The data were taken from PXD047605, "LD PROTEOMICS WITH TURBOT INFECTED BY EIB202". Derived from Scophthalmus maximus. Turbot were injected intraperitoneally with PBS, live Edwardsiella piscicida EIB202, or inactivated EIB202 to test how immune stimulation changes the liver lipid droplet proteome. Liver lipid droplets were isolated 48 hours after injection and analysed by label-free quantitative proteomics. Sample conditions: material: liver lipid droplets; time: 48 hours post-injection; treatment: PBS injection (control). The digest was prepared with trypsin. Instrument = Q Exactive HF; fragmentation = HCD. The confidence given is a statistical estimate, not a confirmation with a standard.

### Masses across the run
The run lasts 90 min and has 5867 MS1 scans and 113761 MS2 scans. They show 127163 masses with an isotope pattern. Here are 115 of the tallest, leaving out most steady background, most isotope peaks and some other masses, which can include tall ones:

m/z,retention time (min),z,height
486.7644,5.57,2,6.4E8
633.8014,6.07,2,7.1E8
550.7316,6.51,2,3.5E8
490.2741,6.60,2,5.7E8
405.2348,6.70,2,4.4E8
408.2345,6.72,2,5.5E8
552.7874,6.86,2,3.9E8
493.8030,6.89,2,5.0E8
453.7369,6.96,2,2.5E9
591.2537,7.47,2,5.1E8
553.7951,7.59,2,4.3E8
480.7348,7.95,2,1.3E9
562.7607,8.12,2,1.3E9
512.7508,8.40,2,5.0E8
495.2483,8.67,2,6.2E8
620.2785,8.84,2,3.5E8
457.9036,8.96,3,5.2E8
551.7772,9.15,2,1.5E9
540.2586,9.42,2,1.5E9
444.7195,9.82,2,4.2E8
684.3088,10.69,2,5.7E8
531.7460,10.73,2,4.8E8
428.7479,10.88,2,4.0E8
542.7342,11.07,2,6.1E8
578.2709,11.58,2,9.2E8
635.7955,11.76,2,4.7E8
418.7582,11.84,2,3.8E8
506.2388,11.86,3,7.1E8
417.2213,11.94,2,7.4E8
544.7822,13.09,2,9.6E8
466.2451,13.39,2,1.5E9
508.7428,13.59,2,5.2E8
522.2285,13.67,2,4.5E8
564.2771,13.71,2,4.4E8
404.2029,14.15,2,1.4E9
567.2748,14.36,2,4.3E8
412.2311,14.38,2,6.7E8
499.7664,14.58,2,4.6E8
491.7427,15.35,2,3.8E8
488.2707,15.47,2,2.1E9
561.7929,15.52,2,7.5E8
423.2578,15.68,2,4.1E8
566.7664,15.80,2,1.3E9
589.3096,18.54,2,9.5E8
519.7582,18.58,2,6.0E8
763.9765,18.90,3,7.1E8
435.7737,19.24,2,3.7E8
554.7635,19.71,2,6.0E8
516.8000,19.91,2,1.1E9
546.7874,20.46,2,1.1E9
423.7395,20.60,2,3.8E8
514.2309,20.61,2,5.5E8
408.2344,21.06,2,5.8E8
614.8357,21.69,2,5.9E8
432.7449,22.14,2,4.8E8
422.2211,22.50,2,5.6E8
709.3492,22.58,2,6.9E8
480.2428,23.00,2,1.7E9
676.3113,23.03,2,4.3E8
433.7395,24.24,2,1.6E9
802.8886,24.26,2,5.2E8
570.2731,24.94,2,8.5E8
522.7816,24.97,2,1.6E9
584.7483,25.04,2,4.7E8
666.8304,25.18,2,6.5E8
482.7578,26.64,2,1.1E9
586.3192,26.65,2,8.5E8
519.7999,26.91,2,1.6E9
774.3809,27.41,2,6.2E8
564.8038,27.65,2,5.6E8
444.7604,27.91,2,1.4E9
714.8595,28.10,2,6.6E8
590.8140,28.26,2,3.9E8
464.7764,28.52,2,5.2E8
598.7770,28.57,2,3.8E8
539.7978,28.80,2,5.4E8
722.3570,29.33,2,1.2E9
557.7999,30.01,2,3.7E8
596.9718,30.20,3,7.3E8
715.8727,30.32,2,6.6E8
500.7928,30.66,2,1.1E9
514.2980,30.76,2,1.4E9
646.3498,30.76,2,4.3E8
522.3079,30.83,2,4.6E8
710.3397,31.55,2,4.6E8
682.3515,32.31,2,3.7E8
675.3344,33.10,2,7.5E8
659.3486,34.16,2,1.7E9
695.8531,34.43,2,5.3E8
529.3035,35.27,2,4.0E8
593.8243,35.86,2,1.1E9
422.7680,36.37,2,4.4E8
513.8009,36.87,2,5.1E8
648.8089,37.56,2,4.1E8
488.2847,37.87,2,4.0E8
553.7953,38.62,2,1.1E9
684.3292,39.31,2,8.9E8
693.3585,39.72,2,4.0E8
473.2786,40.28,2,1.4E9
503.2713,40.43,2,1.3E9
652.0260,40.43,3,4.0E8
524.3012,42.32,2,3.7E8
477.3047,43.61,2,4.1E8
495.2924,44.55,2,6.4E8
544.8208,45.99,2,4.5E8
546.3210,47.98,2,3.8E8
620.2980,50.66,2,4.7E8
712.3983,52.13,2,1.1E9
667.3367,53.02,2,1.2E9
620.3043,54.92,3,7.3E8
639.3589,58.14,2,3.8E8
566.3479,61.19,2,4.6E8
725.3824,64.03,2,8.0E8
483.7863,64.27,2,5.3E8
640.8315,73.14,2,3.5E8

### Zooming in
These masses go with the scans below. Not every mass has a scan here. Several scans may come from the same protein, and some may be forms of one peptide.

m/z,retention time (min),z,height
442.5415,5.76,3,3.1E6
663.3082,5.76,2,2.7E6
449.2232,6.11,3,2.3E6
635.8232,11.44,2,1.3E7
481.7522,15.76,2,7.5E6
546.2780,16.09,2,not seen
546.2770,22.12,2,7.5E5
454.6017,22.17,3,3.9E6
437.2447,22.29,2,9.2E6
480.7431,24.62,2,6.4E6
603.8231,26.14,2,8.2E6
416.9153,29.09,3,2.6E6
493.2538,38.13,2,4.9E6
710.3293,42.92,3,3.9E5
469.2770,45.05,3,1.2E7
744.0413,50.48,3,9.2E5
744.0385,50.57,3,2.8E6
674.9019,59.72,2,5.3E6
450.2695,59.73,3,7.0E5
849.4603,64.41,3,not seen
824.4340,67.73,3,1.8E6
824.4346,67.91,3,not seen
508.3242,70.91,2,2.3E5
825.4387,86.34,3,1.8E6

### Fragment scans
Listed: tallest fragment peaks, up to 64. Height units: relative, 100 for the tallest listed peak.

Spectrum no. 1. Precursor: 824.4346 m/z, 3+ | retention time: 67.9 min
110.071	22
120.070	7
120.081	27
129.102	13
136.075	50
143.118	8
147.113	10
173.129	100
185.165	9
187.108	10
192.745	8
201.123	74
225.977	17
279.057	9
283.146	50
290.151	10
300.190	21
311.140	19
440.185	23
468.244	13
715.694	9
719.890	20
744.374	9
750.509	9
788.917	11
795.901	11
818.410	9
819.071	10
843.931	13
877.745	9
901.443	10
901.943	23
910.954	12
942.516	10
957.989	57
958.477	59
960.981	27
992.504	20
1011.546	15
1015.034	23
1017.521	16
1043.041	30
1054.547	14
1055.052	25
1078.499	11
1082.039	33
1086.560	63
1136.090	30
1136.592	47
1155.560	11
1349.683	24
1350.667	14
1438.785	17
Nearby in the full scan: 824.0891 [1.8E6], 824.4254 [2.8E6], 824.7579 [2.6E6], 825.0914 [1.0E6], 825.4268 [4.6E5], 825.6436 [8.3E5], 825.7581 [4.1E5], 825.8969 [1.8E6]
Assigned peaks: y1 +K at 147.113, y4 +GTY at 468.244, y9 at 992.504, y12 +PM(ox)I at 1349.683, y15++ +LSH at 843.931, y16++ +D at 901.443, y17++ +L at 957.989, y19++ +GI at 1043.041, y20++ +S at 1086.560, y21++ +V at 1136.090, b2 +SI at 201.123, b3 +V at 300.190, b15++ at 788.917, y1-H2O at 129.102, a2 at 173.129, VS internal at 187.108, imm(H) at 110.071, imm(Y) at 136.075, y21++ iso1 at 1136.592
Rank 1: SIVSGILDLSHPM(ox)IPEAVQGTYK
Conf.: 99%
Alternative assignments: n/a
Source protein: Alpha-2-macroglobulin-like (LOC118299546, A0A8D3B198)

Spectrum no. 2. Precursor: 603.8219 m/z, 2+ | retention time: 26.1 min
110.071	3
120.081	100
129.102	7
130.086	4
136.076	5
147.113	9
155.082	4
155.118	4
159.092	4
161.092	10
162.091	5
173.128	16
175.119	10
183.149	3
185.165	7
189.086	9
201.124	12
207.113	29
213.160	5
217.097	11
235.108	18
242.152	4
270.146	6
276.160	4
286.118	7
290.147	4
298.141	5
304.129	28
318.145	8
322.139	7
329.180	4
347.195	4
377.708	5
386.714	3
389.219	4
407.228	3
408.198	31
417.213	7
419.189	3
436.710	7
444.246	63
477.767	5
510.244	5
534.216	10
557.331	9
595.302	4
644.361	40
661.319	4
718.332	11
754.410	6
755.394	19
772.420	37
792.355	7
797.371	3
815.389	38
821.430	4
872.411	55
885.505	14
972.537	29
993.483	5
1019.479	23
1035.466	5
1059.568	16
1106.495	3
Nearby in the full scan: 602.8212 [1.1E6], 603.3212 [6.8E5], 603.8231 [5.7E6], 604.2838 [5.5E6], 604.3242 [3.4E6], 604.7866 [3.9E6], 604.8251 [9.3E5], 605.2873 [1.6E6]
Assigned peaks: y1 +K at 147.113, y3 +AE at 347.195, y4 +P at 444.246, y5 +L at 557.331, y6 +S at 644.361, y7 +Q at 772.420, y7++ at 386.714, y8 +L at 885.505, y9 +S at 972.537, y10 +S at 1059.568, b2 +FS at 235.108, b3 +S at 322.139, y1-H2O at 129.102, y1-NH3 at 130.086, y3-H2O at 329.180, y7-H2O at 754.410, y7-NH3 at 755.394, y7-H2O++ at 377.708, y9-H2O++ at 477.767, b2-H2O at 217.097, b3-H2O at 304.129, b4-H2O at 417.213, a2 at 207.113, SL-CO internal at 173.128, SL internal at 201.124, LQ internal at 242.152, PAE internal at 298.141, imm(F) at 120.081
Rank 1: FSSLQSLPAEK
Conf.: 99%
Alternative assignments: n/a
Source protein: Alpha-2-macroglobulin-like (LOC118299546, A0A8D3B198)
Probable co-eluting peptide: TSFGPLADEDR/2 at m/z 604.28, with y1 at 175.119, b2 at 189.086, y2 at 290.147, y3 at 419.189, y4 at 534.216, y6 at 718.332, y7 at 815.389, y8 at 872.411, y9 at 1019.479

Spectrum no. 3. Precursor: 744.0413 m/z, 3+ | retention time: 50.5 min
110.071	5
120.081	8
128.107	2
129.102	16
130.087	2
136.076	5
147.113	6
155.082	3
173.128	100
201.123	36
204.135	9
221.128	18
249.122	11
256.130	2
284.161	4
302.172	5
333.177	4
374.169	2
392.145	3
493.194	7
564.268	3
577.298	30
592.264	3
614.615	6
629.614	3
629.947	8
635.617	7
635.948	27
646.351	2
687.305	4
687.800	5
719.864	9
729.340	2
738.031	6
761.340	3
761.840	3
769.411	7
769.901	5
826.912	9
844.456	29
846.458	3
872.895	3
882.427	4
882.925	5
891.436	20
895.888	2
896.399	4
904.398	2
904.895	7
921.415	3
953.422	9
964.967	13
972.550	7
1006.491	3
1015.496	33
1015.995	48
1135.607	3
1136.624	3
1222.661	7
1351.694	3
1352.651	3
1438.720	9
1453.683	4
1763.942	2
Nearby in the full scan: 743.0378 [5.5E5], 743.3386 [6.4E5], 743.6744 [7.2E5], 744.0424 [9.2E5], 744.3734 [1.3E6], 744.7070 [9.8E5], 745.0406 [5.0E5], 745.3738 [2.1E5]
Assigned peaks: y1 +K at 147.113, y2 +G at 204.135, y3 +E at 333.177, y5 +PF at 577.298, y8 +PGI at 844.456, y9 +K at 972.550, y10 +Y at 1135.607, y11 +S at 1222.661, y12 +E at 1351.694, y13 +S at 1438.720, y13++ at 719.864, y15++ +DV at 826.912, y16++ +E at 891.436, y17++ +F at 964.967, y18++ +T at 1015.496, b2 +TV at 201.123, b3 +T at 302.172, y1-H2O at 129.102, y1-NH3 at 130.087, y16-H2O++ at 882.427, y16-NH3++ at 882.925, y18-H2O++ at 1006.491, b3-H2O at 284.161, a2 at 173.128, precursor-H2O+++ at 738.031, PG internal at 155.082, TF-CO internal at 221.128, TF internal at 249.122, PFE internal at 374.169, FED internal at 392.145, TFED internal at 493.194, imm(F) at 120.081, imm(Y) at 136.076, y18++ iso1 at 1015.995
Rank 1: TVTFEDVSESYKPGIPFEGK
Conf.: 90%
Alternative assignments: n/a
Source protein: Alpha-2-macroglobulin-like (LOC118299546, A0A8D3B198)

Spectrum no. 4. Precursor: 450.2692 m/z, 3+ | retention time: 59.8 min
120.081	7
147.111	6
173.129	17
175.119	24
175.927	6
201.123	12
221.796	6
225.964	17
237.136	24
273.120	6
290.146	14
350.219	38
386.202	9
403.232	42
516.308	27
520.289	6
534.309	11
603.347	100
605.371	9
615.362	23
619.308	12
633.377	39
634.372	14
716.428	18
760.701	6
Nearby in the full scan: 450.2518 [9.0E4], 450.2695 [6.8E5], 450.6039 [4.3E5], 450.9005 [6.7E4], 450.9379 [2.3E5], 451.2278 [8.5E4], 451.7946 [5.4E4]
Assigned peaks: y1 +R at 175.119, y2 +D at 290.146, y3 +L at 403.232, y4 +I at 516.308, y5 +S at 603.347, y6 +I at 716.428, b2 +VH at 237.136, b3 +L at 350.219, b5 +PS at 534.309, b6 +V at 633.377, y2-NH3 at 273.120, y3-NH3 at 386.202, b6-H2O at 615.362, IS-CO internal at 173.129, IS internal at 201.123
Rank 1: VHLPSVISILDR
Conf.: 99%
Alternative assignments: n/a
Source protein: Alpha-2-macroglobulin-like (LOC118299546, A0A8D3B198)

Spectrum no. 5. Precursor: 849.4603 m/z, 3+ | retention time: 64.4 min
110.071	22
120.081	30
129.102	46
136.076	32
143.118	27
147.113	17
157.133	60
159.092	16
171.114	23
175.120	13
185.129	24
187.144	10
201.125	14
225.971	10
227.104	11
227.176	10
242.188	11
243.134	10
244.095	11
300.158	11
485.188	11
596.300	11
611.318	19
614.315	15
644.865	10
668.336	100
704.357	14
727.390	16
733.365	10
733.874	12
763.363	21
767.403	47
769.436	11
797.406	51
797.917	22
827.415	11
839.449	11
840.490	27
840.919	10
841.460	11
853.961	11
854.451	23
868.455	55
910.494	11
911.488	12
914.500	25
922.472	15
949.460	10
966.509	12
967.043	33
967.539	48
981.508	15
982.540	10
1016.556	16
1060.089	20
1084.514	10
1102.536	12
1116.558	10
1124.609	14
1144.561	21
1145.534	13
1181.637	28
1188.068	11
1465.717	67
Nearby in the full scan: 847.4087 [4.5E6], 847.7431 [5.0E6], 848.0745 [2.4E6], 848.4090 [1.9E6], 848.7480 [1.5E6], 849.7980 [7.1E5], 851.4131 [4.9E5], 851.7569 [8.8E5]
Assigned peaks: y1 +R at 175.120, y5 at 611.318, y6 +G at 668.336, y7 +V at 767.403, y8 +T at 868.455, y13 at 1465.717, y13++ at 733.365, y14++ +K at 797.406, y15++ +L at 853.961, y16++ +L at 910.494, y17++ +L at 967.043, y18++ +V at 1016.556, y19++ +S at 1060.089, y21++ +DQ at 1181.637, b2 +AI at 185.129, b3 +D at 300.158, b6 +QSV at 614.315, b7 +L at 727.390, b8 +L at 840.490, b6-H2O at 596.300, a2 at 157.133, TV internal at 201.125, PE internal at 227.104, LL internal at 227.176, LK internal at 242.188, EL internal at 243.134, DQ internal at 244.095, PEEE internal at 485.188, imm(Y) at 136.076, y17++ iso1 at 967.539
Rank 1: AIDQSVLLLKPEEELTVGSVYSR
Conf.: 99%
Alternative assignments: n/a
Source protein: Alpha-2-macroglobulin-like (LOC118299546, A0A8D3B198)

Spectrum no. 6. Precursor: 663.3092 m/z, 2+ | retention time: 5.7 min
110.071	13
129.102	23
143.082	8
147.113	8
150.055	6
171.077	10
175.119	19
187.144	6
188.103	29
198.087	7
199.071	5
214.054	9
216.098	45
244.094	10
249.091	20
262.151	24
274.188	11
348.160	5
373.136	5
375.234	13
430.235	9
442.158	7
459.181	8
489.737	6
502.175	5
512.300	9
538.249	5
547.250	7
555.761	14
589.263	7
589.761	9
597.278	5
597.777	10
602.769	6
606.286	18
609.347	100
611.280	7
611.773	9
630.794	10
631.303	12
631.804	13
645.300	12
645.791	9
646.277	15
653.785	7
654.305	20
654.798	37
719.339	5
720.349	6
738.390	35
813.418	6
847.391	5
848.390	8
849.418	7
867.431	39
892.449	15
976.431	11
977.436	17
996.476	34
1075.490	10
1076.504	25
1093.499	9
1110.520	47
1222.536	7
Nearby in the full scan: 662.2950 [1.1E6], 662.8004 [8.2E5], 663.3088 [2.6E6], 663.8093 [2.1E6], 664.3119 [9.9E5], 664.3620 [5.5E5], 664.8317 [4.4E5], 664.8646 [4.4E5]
Assigned peaks: y1 +R at 175.119, y2 +S at 262.151, y3 +L at 375.234, y5 +PH at 609.347, y6 +E at 738.390, y7 +E at 867.431, y8 +E at 996.476, y9 +N at 1110.520, y9++ at 555.761, y10++ +T at 606.286, b2 +NT at 216.098, b4 +NE at 459.181, y7-H2O at 849.418, y8-H2O++ at 489.737, y9-NH3 at 1093.499, y9-NH3++ at 547.250, y10-H2O++ at 597.278, y10-NH3++ at 597.777, b2-H2O at 198.087, b2-NH3 at 199.071, b4-NH3 at 442.158, a2 at 188.103, precursor-H2O++ at 654.305, precursor-NH3++ at 654.798, NE internal at 244.094, NEE internal at 373.136, NEEE internal at 502.175, imm(H) at 110.071
Rank 1: NTNEEEPHLSR
Conf.: 99%
Alternative assignments: n/a
Source protein: Alpha-2-macroglobulin-like (LOC118299546, A0A8D3B198)
Probable co-eluting peptide: TM(ox)VEQNTDDVR/2 at m/z 662.30, with b2 at 249.091, y2 at 274.188, b3 at 348.160, y7 at 847.391, y8 at 976.431, y10 at 1222.536

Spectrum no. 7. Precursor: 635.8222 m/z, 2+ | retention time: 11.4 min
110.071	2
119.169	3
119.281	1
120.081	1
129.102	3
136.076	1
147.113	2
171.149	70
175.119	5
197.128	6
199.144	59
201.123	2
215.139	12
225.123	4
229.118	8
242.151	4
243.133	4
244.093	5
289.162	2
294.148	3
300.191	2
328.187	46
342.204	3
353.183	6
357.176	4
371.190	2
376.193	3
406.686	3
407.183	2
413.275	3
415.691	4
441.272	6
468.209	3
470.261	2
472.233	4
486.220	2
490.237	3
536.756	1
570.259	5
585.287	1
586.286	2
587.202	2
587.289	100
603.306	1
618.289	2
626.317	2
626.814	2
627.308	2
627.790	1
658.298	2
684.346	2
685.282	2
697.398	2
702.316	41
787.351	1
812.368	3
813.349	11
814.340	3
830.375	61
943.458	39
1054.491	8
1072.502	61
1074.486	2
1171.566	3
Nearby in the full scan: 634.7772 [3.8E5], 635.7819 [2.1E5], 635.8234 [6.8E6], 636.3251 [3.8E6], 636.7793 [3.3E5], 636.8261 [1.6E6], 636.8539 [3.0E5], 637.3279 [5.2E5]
Assigned peaks: y1 +R at 175.119, y2 +N at 289.162, y3 +S at 376.193, y4 +N at 490.237, y5 +P at 587.289, y5++ at 294.148, y6 +D at 702.316, y7 +Q at 830.375, y7++ at 415.691, y8 +I at 943.458, y8++ at 472.233, y9 +E at 1072.502, y9++ at 536.756, y10 +V at 1171.566, y10++ at 586.286, b2 +VV at 199.144, b3 +E at 328.187, b4 +I at 441.272, y5-NH3 at 570.259, y7-H2O at 812.368, y7-NH3 at 813.349, y7-H2O++ at 406.686, y9-H2O at 1054.491, a2 at 171.149, a3 at 300.191, a4 at 413.275, precursor-H2O++ at 626.814, precursor-NH3++ at 627.308, VE-CO internal at 201.123, EI-CO internal at 215.139, EI-H2O internal at 225.123, VE internal at 229.118, IQ internal at 242.151, EI internal at 243.133, QD internal at 244.093, VEI internal at 342.204, EIQ-H2O internal at 353.183, IQD internal at 357.176, EIQ internal at 371.190, VEIQ internal at 470.261, EIQD internal at 486.220
Rank 1: VVEIQDPNSNR
Conf.: 99%
Alternative assignments: n/a
Source protein: Alpha-2-macroglobulin-like (LOC118299546, A0A8D3B198)

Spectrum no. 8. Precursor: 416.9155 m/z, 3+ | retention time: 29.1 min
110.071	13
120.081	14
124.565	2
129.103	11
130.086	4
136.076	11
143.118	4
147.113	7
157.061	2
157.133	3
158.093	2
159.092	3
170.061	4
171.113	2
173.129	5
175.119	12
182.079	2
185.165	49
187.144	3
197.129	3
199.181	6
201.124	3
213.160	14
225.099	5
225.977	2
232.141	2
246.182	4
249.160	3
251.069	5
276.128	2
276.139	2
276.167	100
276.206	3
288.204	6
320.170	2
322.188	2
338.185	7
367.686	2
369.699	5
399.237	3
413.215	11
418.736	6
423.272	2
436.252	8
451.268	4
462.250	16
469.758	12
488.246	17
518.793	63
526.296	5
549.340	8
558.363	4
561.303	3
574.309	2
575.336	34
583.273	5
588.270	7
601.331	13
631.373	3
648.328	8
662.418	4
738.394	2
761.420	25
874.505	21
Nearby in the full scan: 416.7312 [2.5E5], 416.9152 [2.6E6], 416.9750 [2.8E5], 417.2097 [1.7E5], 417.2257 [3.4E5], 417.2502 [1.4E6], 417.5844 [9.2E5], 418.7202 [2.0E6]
Assigned peaks: y1 +K at 147.113, y3++ +LL at 187.144, y5 +SD at 575.336, y9++ at 518.793, b2 +VL at 213.160, b7 at 761.420, y1-H2O at 129.103, y1-NH3 at 130.086, a2 at 185.165, imm(H) at 110.071
Rank 1: VLQHVPSDLLK
Conf.: 30%
Alternative assignments: n/a
Source protein: DNA-dependent protein kinase catalytic subunit (SMAX5B_001553, A0A2U9D233), if the peptide is right

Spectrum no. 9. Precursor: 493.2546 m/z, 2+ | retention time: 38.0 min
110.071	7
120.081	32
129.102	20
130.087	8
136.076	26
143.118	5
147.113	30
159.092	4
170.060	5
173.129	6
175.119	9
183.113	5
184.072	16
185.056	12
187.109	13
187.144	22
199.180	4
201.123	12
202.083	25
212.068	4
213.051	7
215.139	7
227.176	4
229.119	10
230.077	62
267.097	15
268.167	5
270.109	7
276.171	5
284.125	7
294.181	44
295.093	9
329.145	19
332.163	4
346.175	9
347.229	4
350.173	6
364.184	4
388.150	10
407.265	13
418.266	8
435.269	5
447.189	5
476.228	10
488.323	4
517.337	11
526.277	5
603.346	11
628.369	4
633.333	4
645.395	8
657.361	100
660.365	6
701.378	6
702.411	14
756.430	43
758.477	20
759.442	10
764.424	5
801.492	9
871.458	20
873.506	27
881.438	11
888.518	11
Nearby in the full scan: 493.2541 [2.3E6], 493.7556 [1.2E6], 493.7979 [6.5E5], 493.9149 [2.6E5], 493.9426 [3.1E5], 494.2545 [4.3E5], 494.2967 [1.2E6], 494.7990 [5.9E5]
Assigned peaks: y1 +K at 147.113, y2 +F at 294.181, y3 +I at 407.265, y5 +YS at 657.361, y6 +V at 756.430, y7 +D at 871.458, b2 +ND at 230.077, b3 +V at 329.145, y1-H2O at 129.102, y1-NH3 at 130.087, y2-H2O at 276.171, b2-H2O at 212.068, b2-NH3 at 213.051, a2 at 202.083, SI-CO internal at 173.129, SI-H2O internal at 183.113, SI internal at 201.123, VYS-H2O internal at 332.163, YSI-H2O internal at 346.175, VYS internal at 350.173, YSI internal at 364.184, imm(F) at 120.081, imm(Y) at 136.076
Rank 1: NDVYSIFK
Conf.: 99%
Alternative assignments: n/a
Source protein: Alpha-2-macroglobulin-like (LOC118299546, A0A8D3B198)

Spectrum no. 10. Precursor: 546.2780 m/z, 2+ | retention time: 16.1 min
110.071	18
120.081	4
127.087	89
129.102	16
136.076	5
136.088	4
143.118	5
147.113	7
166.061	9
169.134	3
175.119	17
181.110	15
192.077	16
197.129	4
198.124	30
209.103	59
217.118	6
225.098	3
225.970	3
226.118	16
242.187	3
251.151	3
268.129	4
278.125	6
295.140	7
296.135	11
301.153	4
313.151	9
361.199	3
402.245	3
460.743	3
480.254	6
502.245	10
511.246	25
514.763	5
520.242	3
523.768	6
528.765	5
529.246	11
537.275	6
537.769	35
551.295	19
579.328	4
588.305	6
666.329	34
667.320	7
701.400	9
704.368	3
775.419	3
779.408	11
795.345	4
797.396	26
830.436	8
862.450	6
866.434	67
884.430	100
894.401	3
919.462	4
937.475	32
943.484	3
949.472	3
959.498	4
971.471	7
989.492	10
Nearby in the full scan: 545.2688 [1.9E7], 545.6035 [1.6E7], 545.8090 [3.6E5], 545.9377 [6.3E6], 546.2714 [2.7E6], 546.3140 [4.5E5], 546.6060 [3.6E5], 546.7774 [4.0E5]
Assigned peaks: y1 +R at 175.119, y4 +VYN at 551.295, y6 +VE at 779.408, y7 +S at 866.434, b3 +APG at 226.118, b4 +S at 313.151, y9-NH3++ at 502.245, b4-H2O at 295.140, a3 at 198.124, precursor-H2O++ at 537.275, precursor-NH3++ at 537.769, imm(Y) at 136.076
Rank 1: APGSVEVYNR
Conf.: 90%
Alternative assignments: n/a
Source protein: DNA-dependent protein kinase catalytic subunit (SMAX5B_001553, A0A2U9D233)

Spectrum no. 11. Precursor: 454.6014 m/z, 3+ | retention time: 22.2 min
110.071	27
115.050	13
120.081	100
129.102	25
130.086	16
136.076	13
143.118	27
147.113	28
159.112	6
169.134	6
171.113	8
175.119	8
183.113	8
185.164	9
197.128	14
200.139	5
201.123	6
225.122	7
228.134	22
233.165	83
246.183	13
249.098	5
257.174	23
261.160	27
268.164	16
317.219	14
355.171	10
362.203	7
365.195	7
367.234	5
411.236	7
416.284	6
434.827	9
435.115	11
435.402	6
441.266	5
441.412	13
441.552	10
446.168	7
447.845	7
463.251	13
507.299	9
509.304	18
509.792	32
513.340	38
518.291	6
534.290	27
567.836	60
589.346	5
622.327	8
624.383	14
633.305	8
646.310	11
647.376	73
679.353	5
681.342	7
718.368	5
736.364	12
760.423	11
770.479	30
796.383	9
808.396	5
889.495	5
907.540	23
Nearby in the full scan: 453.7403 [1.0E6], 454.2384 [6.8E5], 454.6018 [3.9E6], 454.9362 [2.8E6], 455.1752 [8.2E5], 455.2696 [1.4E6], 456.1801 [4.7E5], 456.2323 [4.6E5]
Assigned peaks: y1 +K at 147.113, y2 +V at 246.183, y3 +A at 317.219, y3++ at 159.112, y4 +V at 416.284, y5 +P at 513.340, y5++ at 257.174, y8 +GSI at 770.479, y9 +H at 907.540, y11++ +VQ at 567.836, y12++ +I at 624.383, b2 +GG at 115.050, b3 +I at 228.134, b8 at 736.364, y1-H2O at 129.102, y1-NH3 at 130.086, y10-H2O++ at 509.304, y10-NH3++ at 509.792, b8-H2O at 718.368, a3 at 200.139, PVA internal at 268.164, VQH internal at 365.195, PVAV internal at 367.234, imm(H) at 110.071
Rank 1: GGIVQHGSIPVAVK
Conf.: 99%
Alternative assignments: n/a
Source protein: Alpha-2-macroglobulin-like (LOC118299546, A0A8D3B198)
Probable co-eluting peptide: FIIATNTK/2 at m/z 454.27, with b2 at 261.160, y3 at 362.203, y4 at 463.251, y5 at 534.290, y6 at 647.376

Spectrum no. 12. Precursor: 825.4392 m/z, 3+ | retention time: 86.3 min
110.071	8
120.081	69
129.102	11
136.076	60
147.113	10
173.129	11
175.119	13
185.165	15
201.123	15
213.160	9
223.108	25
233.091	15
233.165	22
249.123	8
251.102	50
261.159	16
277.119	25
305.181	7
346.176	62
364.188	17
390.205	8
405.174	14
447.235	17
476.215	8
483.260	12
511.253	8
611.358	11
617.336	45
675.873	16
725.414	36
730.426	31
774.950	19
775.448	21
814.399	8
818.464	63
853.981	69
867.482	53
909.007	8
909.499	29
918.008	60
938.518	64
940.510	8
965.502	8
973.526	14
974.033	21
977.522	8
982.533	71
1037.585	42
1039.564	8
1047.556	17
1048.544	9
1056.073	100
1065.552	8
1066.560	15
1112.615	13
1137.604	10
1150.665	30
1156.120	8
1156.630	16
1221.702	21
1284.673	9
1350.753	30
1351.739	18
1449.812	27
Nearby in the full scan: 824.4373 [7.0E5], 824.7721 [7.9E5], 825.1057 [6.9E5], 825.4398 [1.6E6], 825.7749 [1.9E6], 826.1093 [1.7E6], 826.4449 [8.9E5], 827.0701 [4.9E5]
Assigned peaks: y1 +R at 175.119, y3 +SQ at 390.205, y4 +G at 447.235, y6 +GL at 617.336, y7 +L at 730.426, y8 +H at 867.482, y9 +A at 938.518, y10 +V at 1037.585, y11 +L at 1150.665, y12 +A at 1221.702, y12++ at 611.358, y13 +E at 1350.753, y13++ at 675.873, y14 +V at 1449.812, y14++ at 725.414, y15++ +V at 774.950, y16++ +S at 818.464, y17++ +A at 853.981, y18++ +Q at 918.008, y19++ +E at 982.533, y20++ +F at 1056.073, y21++ +I at 1112.615, y22++ +S at 1156.120, b2 +YS at 251.102, b3 +I at 364.188, b4 +F at 511.253, y18-H2O++ at 909.007, y18-NH3++ at 909.499, y19-H2O++ at 973.526, y19-NH3++ at 974.033, y20-NH3++ at 1047.556, b2-H2O at 233.091, b3-H2O at 346.176, a2 at 223.108, a4 at 483.260, SI-CO internal at 173.129, LV-CO internal at 185.165, SI internal at 201.123, LV internal at 213.160, IF-CO internal at 233.165, FE-CO internal at 249.123, IF internal at 261.159, FE internal at 277.119, FEQ internal at 405.174, FEQA internal at 476.215, imm(H) at 110.071, imm(F) at 120.081, imm(Y) at 136.076, y15++ iso1 at 775.448, y22++ iso1 at 1156.630
Rank 1: YSIFEQASVVEALVAHLGLGSQR
Conf.: 99%
Alternative assignments: n/a
Source protein: Calcium-transporting ATPase (SMAX5B_007817, A0A2U9B2T4)

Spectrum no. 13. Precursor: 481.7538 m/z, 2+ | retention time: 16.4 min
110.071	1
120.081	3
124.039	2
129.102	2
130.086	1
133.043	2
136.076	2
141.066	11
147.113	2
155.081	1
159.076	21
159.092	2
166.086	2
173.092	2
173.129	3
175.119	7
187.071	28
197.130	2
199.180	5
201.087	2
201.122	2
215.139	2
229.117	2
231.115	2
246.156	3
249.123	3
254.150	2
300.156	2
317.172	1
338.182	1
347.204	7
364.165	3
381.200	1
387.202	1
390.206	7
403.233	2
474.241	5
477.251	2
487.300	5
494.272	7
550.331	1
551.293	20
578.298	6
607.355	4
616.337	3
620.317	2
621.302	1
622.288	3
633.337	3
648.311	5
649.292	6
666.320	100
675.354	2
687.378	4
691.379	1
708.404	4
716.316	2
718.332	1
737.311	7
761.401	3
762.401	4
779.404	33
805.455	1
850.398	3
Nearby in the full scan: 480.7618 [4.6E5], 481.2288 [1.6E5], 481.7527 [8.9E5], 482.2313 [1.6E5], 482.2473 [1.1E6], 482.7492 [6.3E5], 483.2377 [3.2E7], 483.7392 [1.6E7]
Assigned peaks: y1 +K at 147.113, y3 +C(cam)G at 364.165, y4 +I at 477.251, y5 +T at 578.298, y6 +L at 691.379, b2 +EA at 201.087, y1-H2O at 129.102, y1-NH3 at 130.086, a2 at 173.092, imm(C(cam)) at 133.043
Rank 1: EAALTIC(cam)GK
Conf.: 90%
Alternative assignments: n/a
Source protein: Alpha-2-macroglobulin-like (LOC118299546, A0A8D3B198)

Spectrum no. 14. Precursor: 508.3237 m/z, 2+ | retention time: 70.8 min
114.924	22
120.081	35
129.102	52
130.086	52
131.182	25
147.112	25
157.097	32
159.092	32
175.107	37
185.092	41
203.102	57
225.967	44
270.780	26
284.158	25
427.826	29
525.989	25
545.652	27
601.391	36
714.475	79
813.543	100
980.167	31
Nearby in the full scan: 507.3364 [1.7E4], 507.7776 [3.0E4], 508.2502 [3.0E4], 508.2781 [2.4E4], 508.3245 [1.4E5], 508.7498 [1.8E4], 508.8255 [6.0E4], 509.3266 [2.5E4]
Assigned peaks: y1 +K at 147.112, y5 at 601.391, y6 +L at 714.475, y7 +V at 813.543, b2 +TT at 203.102, y1-H2O at 129.102, y1-NH3 at 130.086, b2-H2O at 185.092, b3-H2O at 284.158, a2 at 175.107
Rank 1: TTVLDLLIK
Conf.: 95%
Alternative assignments: n/a
Source protein: DNA-dependent protein kinase catalytic subunit (SMAX5B_001553, A0A2U9D233)

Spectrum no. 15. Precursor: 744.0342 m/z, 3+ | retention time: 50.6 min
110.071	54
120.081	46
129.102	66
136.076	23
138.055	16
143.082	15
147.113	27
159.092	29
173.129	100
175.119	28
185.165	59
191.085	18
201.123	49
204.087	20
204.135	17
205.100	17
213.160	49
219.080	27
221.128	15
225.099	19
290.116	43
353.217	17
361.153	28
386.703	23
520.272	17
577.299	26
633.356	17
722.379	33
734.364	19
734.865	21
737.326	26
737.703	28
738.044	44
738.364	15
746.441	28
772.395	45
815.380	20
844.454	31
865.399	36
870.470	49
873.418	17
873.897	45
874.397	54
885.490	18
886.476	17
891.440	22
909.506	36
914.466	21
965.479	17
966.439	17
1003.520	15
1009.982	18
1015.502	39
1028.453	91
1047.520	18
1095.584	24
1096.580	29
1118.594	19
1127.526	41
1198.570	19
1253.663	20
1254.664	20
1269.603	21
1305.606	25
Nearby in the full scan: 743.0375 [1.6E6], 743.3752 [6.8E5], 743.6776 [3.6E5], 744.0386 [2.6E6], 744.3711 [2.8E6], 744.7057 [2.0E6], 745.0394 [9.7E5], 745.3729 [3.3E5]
Same precursor as scan 3 and at about the same time. Shared peaks include that scan's b2, y1, y2, y5, y8, y16++ and y18++.
Assigned peaks: y1 +K at 147.113, y2 +G at 204.135, y5 +PFE at 577.299, y8 +PGI at 844.454, y16++ at 891.440, y18++ +TF at 1015.502, b2 +TV at 201.123, y1-H2O at 129.102, y10-NH3 at 1118.594, a2 at 173.129, precursor-H2O+++ at 738.044, precursor-NH3+++ at 738.364, imm(F) at 120.081, imm(Y) at 136.076
Rank 1: TVTFEDVSESYKPGIPFEGK
Conf.: 90%
Alternative assignments: n/a
Source protein: Alpha-2-macroglobulin-like (LOC118299546, A0A8D3B198)

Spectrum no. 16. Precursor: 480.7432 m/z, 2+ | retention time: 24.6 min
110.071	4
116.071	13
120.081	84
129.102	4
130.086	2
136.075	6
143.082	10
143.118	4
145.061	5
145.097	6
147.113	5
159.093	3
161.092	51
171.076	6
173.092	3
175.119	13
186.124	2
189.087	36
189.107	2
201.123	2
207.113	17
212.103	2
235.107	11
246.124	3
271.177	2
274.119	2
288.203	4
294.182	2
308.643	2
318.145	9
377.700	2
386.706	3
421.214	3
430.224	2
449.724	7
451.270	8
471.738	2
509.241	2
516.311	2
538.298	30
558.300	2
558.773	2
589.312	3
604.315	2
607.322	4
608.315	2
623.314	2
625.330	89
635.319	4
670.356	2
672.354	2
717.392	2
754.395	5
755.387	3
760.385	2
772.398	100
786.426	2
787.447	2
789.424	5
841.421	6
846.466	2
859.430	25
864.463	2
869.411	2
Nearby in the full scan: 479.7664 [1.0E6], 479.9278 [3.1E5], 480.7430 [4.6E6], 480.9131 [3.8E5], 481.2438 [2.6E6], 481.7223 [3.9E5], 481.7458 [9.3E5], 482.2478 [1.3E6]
Assigned peaks: y1 +R at 175.119, y2 +I at 288.203, y3 +Y at 451.270, y4 +S at 538.298, y5 +S at 625.330, y6 +F at 772.398, y6++ at 386.706, y7 +S at 859.430, y7++ at 430.224, b2 +TS at 189.087, y2-NH3 at 271.177, y5-H2O at 607.322, y6-H2O at 754.395, y6-H2O++ at 377.700, y7-H2O at 841.421, y7-H2O++ at 421.214, b2-H2O at 171.076, b3-H2O at 318.145, a2 at 161.092, precursor-H2O++ at 471.738, SF-CO internal at 207.113, SF internal at 235.107, imm(F) at 120.081, imm(Y) at 136.075
Rank 1: TSFSSYIR
Conf.: 99%
Alternative assignments: n/a
Source protein: Alpha-2-macroglobulin-like (LOC118299546, A0A8D3B198)

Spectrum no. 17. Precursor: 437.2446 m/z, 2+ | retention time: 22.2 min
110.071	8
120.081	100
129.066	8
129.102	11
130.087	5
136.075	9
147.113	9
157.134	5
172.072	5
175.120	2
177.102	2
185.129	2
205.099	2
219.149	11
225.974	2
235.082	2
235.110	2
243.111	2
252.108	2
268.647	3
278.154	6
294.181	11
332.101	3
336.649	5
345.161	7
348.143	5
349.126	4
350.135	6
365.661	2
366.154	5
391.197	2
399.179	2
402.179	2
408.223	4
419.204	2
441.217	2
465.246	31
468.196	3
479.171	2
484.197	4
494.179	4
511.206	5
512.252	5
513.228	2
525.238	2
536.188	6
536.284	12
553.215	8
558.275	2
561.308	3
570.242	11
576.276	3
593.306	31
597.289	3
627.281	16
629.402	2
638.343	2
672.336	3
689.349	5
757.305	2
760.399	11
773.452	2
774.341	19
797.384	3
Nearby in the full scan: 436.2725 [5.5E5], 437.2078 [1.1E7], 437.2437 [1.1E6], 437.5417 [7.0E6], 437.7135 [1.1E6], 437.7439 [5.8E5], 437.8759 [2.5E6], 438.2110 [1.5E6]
Assigned peaks: y1 +K at 147.113, y4 +WLD at 561.308, y6 +AQ at 760.399, b2 +IA at 185.129, y1-H2O at 129.102, y1-NH3 at 130.087, y5-NH3 at 672.336, a2 at 157.134
Rank 1: IAQWLDK
Conf.: 60%
Alternative assignments: IAQEREK, probability 5%
More than one sequence is compatible with the scan.
Source protein: Alpha-2-macroglobulin-like (LOC118299546, A0A8D3B198), if the peptide is right
Probable co-eluting peptide: NNHFGFGAGNFK/3 at m/z 437.21, with y2 at 294.181, b3 at 366.154, y3 at 408.223, y4 at 465.246, y5 at 536.284, b5 at 570.242, y6 at 593.306

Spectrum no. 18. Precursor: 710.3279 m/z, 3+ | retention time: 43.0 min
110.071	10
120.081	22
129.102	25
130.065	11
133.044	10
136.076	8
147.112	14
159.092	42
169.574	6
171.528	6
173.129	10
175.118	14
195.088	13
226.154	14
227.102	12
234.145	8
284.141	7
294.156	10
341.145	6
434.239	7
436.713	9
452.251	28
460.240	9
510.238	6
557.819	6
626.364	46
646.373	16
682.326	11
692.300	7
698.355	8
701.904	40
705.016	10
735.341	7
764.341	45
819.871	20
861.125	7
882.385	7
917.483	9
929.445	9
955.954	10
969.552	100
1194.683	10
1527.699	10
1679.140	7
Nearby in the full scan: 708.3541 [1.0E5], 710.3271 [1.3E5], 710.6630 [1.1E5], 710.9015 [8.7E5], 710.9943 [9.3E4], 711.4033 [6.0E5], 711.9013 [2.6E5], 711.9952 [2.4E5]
Assigned peaks: y1 +K at 147.112, y2 +S at 234.145, y4 +PE at 460.240, y7 +SST at 735.341, y8++ +H at 436.713, y9 +G at 929.445, y13 at 1527.699, y13++ at 764.341, y1-H2O at 129.102, y14-NH3++ at 819.871, b6-NH3 at 682.326, imm(H) at 110.071, imm(W) at 159.092
Rank 1: WSSLQPWWEGHSSTPESK
Conf.: 90%
Alternative assignments: n/a
Source protein: DNA-dependent protein kinase catalytic subunit (SMAX5B_001553, A0A2U9D233)

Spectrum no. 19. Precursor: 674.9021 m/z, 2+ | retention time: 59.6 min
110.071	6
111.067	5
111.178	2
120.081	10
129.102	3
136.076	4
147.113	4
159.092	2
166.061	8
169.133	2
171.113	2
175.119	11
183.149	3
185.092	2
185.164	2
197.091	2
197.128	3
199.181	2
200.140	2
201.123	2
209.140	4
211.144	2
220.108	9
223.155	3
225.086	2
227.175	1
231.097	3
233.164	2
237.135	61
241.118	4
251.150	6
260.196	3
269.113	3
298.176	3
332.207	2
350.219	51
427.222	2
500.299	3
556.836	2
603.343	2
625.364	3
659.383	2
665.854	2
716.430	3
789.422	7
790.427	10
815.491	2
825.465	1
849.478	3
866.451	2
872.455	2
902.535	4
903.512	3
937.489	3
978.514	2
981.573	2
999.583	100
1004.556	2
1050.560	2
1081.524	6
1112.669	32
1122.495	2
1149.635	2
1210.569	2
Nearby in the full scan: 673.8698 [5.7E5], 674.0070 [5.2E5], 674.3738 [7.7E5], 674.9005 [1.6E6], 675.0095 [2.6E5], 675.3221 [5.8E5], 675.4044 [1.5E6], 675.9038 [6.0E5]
The same neutral mass as scan 4, in a different charge state and at about the same time. The peaks in common include scan 4's b2, b3, y1, y5 and y6.
Assigned peaks: y1 +R at 175.119, y5 at 603.343, y6 +I at 716.430, y7 +V at 815.491, y8 +S at 902.535, y9 +P at 999.583, y9++ at 500.299, y10 +L at 1112.669, y10++ at 556.836, y11++ +H at 625.364, b2 +VH at 237.135, b3 +L at 350.219, y9-H2O at 981.573, b3-H2O at 332.207, a2 at 209.140, LP-CO internal at 183.149, PS internal at 185.092, IL-CO internal at 199.181, IS internal at 201.123, LP internal at 211.144, HL-CO internal at 223.155, IL internal at 227.175, HL internal at 251.150, LPS internal at 298.176, imm(H) at 110.071
Rank 1: VHLPSVISILDR
Conf.: 99%
Alternative assignments: n/a
Source protein: Alpha-2-macroglobulin-like (LOC118299546, A0A8D3B198)

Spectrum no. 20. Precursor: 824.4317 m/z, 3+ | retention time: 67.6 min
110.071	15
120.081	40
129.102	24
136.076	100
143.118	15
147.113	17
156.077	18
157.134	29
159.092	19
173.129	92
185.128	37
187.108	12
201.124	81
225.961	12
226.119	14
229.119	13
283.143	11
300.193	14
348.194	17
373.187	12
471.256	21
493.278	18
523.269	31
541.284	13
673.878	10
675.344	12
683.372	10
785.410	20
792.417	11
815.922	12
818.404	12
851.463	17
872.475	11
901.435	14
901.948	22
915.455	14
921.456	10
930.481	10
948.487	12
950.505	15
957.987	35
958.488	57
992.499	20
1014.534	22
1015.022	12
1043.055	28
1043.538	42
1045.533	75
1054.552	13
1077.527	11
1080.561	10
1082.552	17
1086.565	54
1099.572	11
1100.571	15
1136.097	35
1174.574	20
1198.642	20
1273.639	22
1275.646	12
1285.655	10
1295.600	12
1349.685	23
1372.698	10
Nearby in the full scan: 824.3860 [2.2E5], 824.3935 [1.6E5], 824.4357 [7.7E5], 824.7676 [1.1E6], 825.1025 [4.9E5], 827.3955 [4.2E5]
Same precursor as scan 1 and at about the same time. Recurring here: scan 1's y1, y9, y12, y16++, y17++, y19++, y20++ and y21++.
Assigned peaks: y1 +K at 147.113, y6++ at 348.194, y9 +PEA at 992.499, y12 +PM(ox)I at 1349.685, y12++ at 675.344, y16++ at 901.435, y17++ +L at 957.987, y18++ +I at 1014.534, y19++ +G at 1043.055, y20++ +S at 1086.565, y21++ +V at 1136.097, b2 +SI at 201.124, b3 +V at 300.193, y1-H2O at 129.102, y20-CH4SO++ at 1054.552, a2 at 173.129, VS internal at 187.108, LD internal at 229.119, imm(H) at 110.071, imm(Y) at 136.076, y17++ iso1 at 958.488
Rank 1: SIVSGILDLSHPM(ox)IPEAVQGTYK
Conf.: 90%
Alternative assignments: n/a
Source protein: Alpha-2-macroglobulin-like (LOC118299546, A0A8D3B198)

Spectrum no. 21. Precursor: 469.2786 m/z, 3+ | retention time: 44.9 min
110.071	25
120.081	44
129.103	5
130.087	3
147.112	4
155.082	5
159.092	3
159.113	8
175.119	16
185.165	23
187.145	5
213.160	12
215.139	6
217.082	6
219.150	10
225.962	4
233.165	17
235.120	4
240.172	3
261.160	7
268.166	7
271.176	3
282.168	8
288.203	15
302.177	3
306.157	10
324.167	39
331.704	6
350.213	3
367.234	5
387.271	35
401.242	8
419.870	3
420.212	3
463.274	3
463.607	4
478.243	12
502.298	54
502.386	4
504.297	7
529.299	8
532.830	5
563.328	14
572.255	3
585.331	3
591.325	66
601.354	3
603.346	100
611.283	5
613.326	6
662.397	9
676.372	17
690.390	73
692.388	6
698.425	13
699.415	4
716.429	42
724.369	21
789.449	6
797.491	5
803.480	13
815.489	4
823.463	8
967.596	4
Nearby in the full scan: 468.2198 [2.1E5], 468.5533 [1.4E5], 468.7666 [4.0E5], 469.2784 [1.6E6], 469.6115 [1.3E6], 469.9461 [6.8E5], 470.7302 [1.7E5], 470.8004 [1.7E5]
Assigned peaks: y1 +R at 175.119, y5 at 603.346, y5++ at 302.177, y6 +I at 716.429, y7 +V at 815.489, b4 at 504.297, b5 +S at 591.325, b6 +V at 690.390, b7 +I at 803.480, b9++ +SI at 502.298, y5-H2O at 585.331, y6-H2O at 698.425, y6-NH3 at 699.415, y7-H2O at 797.491, a1 at 129.103, a5 at 563.328, a6 at 662.397, precursor-H2O+++ at 463.274, precursor-NH3+++ at 463.607, VI-CO internal at 185.165, VI internal at 213.160, imm(H) at 110.071
Rank 1: (cam)-VHLPSVISILDR
Conf.: 45%
Alternative assignments: VH(cam)LPSVISILDR, probability 10%
These differ only in where the modification sits.
Source protein: Alpha-2-macroglobulin-like (LOC118299546, A0A8D3B198), if the peptide is right

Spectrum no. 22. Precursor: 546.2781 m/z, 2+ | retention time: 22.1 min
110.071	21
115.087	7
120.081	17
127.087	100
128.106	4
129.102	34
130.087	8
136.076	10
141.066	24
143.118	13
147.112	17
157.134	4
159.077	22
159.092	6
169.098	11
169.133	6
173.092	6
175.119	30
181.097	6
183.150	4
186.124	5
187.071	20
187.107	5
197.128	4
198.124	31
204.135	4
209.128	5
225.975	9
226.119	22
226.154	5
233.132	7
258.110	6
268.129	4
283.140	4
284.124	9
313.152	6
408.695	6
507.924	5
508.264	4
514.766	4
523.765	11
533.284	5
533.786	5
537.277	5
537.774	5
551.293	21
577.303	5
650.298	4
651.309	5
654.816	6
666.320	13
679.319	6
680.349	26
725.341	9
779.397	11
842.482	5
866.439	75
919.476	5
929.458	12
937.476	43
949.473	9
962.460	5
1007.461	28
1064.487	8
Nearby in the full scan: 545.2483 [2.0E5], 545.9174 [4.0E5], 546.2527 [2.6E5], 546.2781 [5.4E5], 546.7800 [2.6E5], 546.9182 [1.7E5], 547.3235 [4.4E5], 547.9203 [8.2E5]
The same precursor as scan 10, but 6 min later. The peaks in common include scan 10's b3, b4, y1, y4, y6 and y7.
Assigned peaks: y1 +R at 175.119, y4 +VYN at 551.293, y6 +VE at 779.397, y7 +S at 866.439, b2 +AP at 169.098, b3 +G at 226.119, b4 +S at 313.152, y4-H2O at 533.284, a3 at 198.124, precursor-H2O++ at 537.277, precursor-NH3++ at 537.774, imm(Y) at 136.076
Rank 1: APGSVEVYNR
Conf.: 99%
Alternative assignments: n/a
Source protein: DNA-dependent protein kinase catalytic subunit (SMAX5B_001553, A0A2U9D233)

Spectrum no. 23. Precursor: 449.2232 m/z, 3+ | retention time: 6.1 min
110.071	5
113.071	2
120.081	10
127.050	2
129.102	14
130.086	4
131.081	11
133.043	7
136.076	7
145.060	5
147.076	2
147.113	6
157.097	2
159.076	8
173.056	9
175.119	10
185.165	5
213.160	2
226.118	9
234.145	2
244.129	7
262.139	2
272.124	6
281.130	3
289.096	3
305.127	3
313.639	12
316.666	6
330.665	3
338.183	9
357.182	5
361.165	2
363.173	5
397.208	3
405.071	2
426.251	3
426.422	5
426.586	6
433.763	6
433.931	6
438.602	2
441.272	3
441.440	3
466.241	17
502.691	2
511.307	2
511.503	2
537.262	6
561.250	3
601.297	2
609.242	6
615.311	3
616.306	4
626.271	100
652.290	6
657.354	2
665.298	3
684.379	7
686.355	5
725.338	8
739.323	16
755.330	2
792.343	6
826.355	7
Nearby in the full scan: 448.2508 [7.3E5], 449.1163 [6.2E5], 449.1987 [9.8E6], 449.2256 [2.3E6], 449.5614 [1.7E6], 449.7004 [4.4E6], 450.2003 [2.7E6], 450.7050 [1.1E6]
Assigned peaks: y1 +K at 147.113, y2 +S at 234.145, y3 +Y at 397.208, y5 +AF at 615.311, y6 +A at 686.355, b2 +SA at 159.076, b5 +HHQ at 561.250, b5++ at 281.130, b6++ +V at 330.665, y1-H2O at 129.102, y1-NH3 at 130.086, b5-H2O++ at 272.124, b7-H2O++ at 357.182, a2 at 131.081, imm(H) at 110.071, imm(F) at 120.081, imm(Y) at 136.076
Rank 1: SAHHQVAAFYSK
Conf.: 90%
Alternative assignments: n/a
Source protein: Alpha-2-macroglobulin-like (LOC118299546, A0A8D3B198)

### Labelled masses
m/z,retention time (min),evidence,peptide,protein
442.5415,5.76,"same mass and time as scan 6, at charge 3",NTNEEEPHLSR,Alpha-2-macroglobulin-like (A0A8D3B198)
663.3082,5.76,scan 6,NTNEEEPHLSR,Alpha-2-macroglobulin-like (A0A8D3B198)
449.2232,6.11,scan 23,SAHHQVAAFYSK,Alpha-2-macroglobulin-like (A0A8D3B198)
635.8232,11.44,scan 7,VVEIQDPNSNR,Alpha-2-macroglobulin-like (A0A8D3B198)
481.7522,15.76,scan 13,EAALTIC(cam)GK,Alpha-2-macroglobulin-like (A0A8D3B198)
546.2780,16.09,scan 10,APGSVEVYNR,DNA-dependent protein kinase catalytic subunit (A0A2U9D233)
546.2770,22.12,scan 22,APGSVEVYNR,DNA-dependent protein kinase catalytic subunit (A0A2U9D233)
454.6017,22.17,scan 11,GGIVQHGSIPVAVK,Alpha-2-macroglobulin-like (A0A8D3B198)
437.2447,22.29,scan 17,IAQWLDK (uncertain),"Alpha-2-macroglobulin-like (A0A8D3B198), if the peptide is right"
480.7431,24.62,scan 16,TSFSSYIR,Alpha-2-macroglobulin-like (A0A8D3B198)
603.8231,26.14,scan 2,FSSLQSLPAEK,Alpha-2-macroglobulin-like (A0A8D3B198)
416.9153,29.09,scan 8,VLQHVPSDLLK (only a guess),"DNA-dependent protein kinase catalytic subunit (A0A2U9D233), if the peptide is right"
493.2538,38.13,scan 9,NDVYSIFK,Alpha-2-macroglobulin-like (A0A8D3B198)
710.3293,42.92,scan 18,WSSLQPWWEGHSSTPESK,DNA-dependent protein kinase catalytic subunit (A0A2U9D233)
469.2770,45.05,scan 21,(cam)-VHLPSVISILDR (only a guess),"Alpha-2-macroglobulin-like (A0A8D3B198), if the peptide is right"
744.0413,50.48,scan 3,TVTFEDVSESYKPGIPFEGK,Alpha-2-macroglobulin-like (A0A8D3B198)
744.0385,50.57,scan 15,TVTFEDVSESYKPGIPFEGK,Alpha-2-macroglobulin-like (A0A8D3B198)
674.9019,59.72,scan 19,VHLPSVISILDR,Alpha-2-macroglobulin-like (A0A8D3B198)
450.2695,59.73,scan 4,VHLPSVISILDR,Alpha-2-macroglobulin-like (A0A8D3B198)
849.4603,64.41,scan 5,AIDQSVLLLKPEEELTVGSVYSR,Alpha-2-macroglobulin-like (A0A8D3B198)
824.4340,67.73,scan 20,SIVSGILDLSHPM(ox)IPEAVQGTYK,Alpha-2-macroglobulin-like (A0A8D3B198)
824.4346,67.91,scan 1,SIVSGILDLSHPM(ox)IPEAVQGTYK,Alpha-2-macroglobulin-like (A0A8D3B198)
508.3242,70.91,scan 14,TTVLDLLIK,DNA-dependent protein kinase catalytic subunit (A0A2U9D233)
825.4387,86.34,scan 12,YSIFEQASVVEALVAHLGLGSQR,Calcium-transporting ATPase (A0A2U9B2T4)

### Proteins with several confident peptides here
- Scans 1, 2, 3, 4, 5, 6, 7, 9, 11, 13, 15, 16, 19, 20 and 23: 12 peptides of Alpha-2-macroglobulin-like (LOC118299546, A0A8D3B198). These scans cover residues 162-172, 180-202, 231-251, 339-366, 423-433, 441-452, 502-515, 572-582, 599-621 and 665-672 of its 1479 residues. Scans 17 and 21 may belong here too.
- Scans 10, 14, 18 and 22: 3 peptides of DNA-dependent protein kinase catalytic subunit (SMAX5B_001553, A0A2U9D233). These scans cover residues 132-140, 1624-1641 and 3815-3824 of its 4114 residues. Scan 8 may belong here too.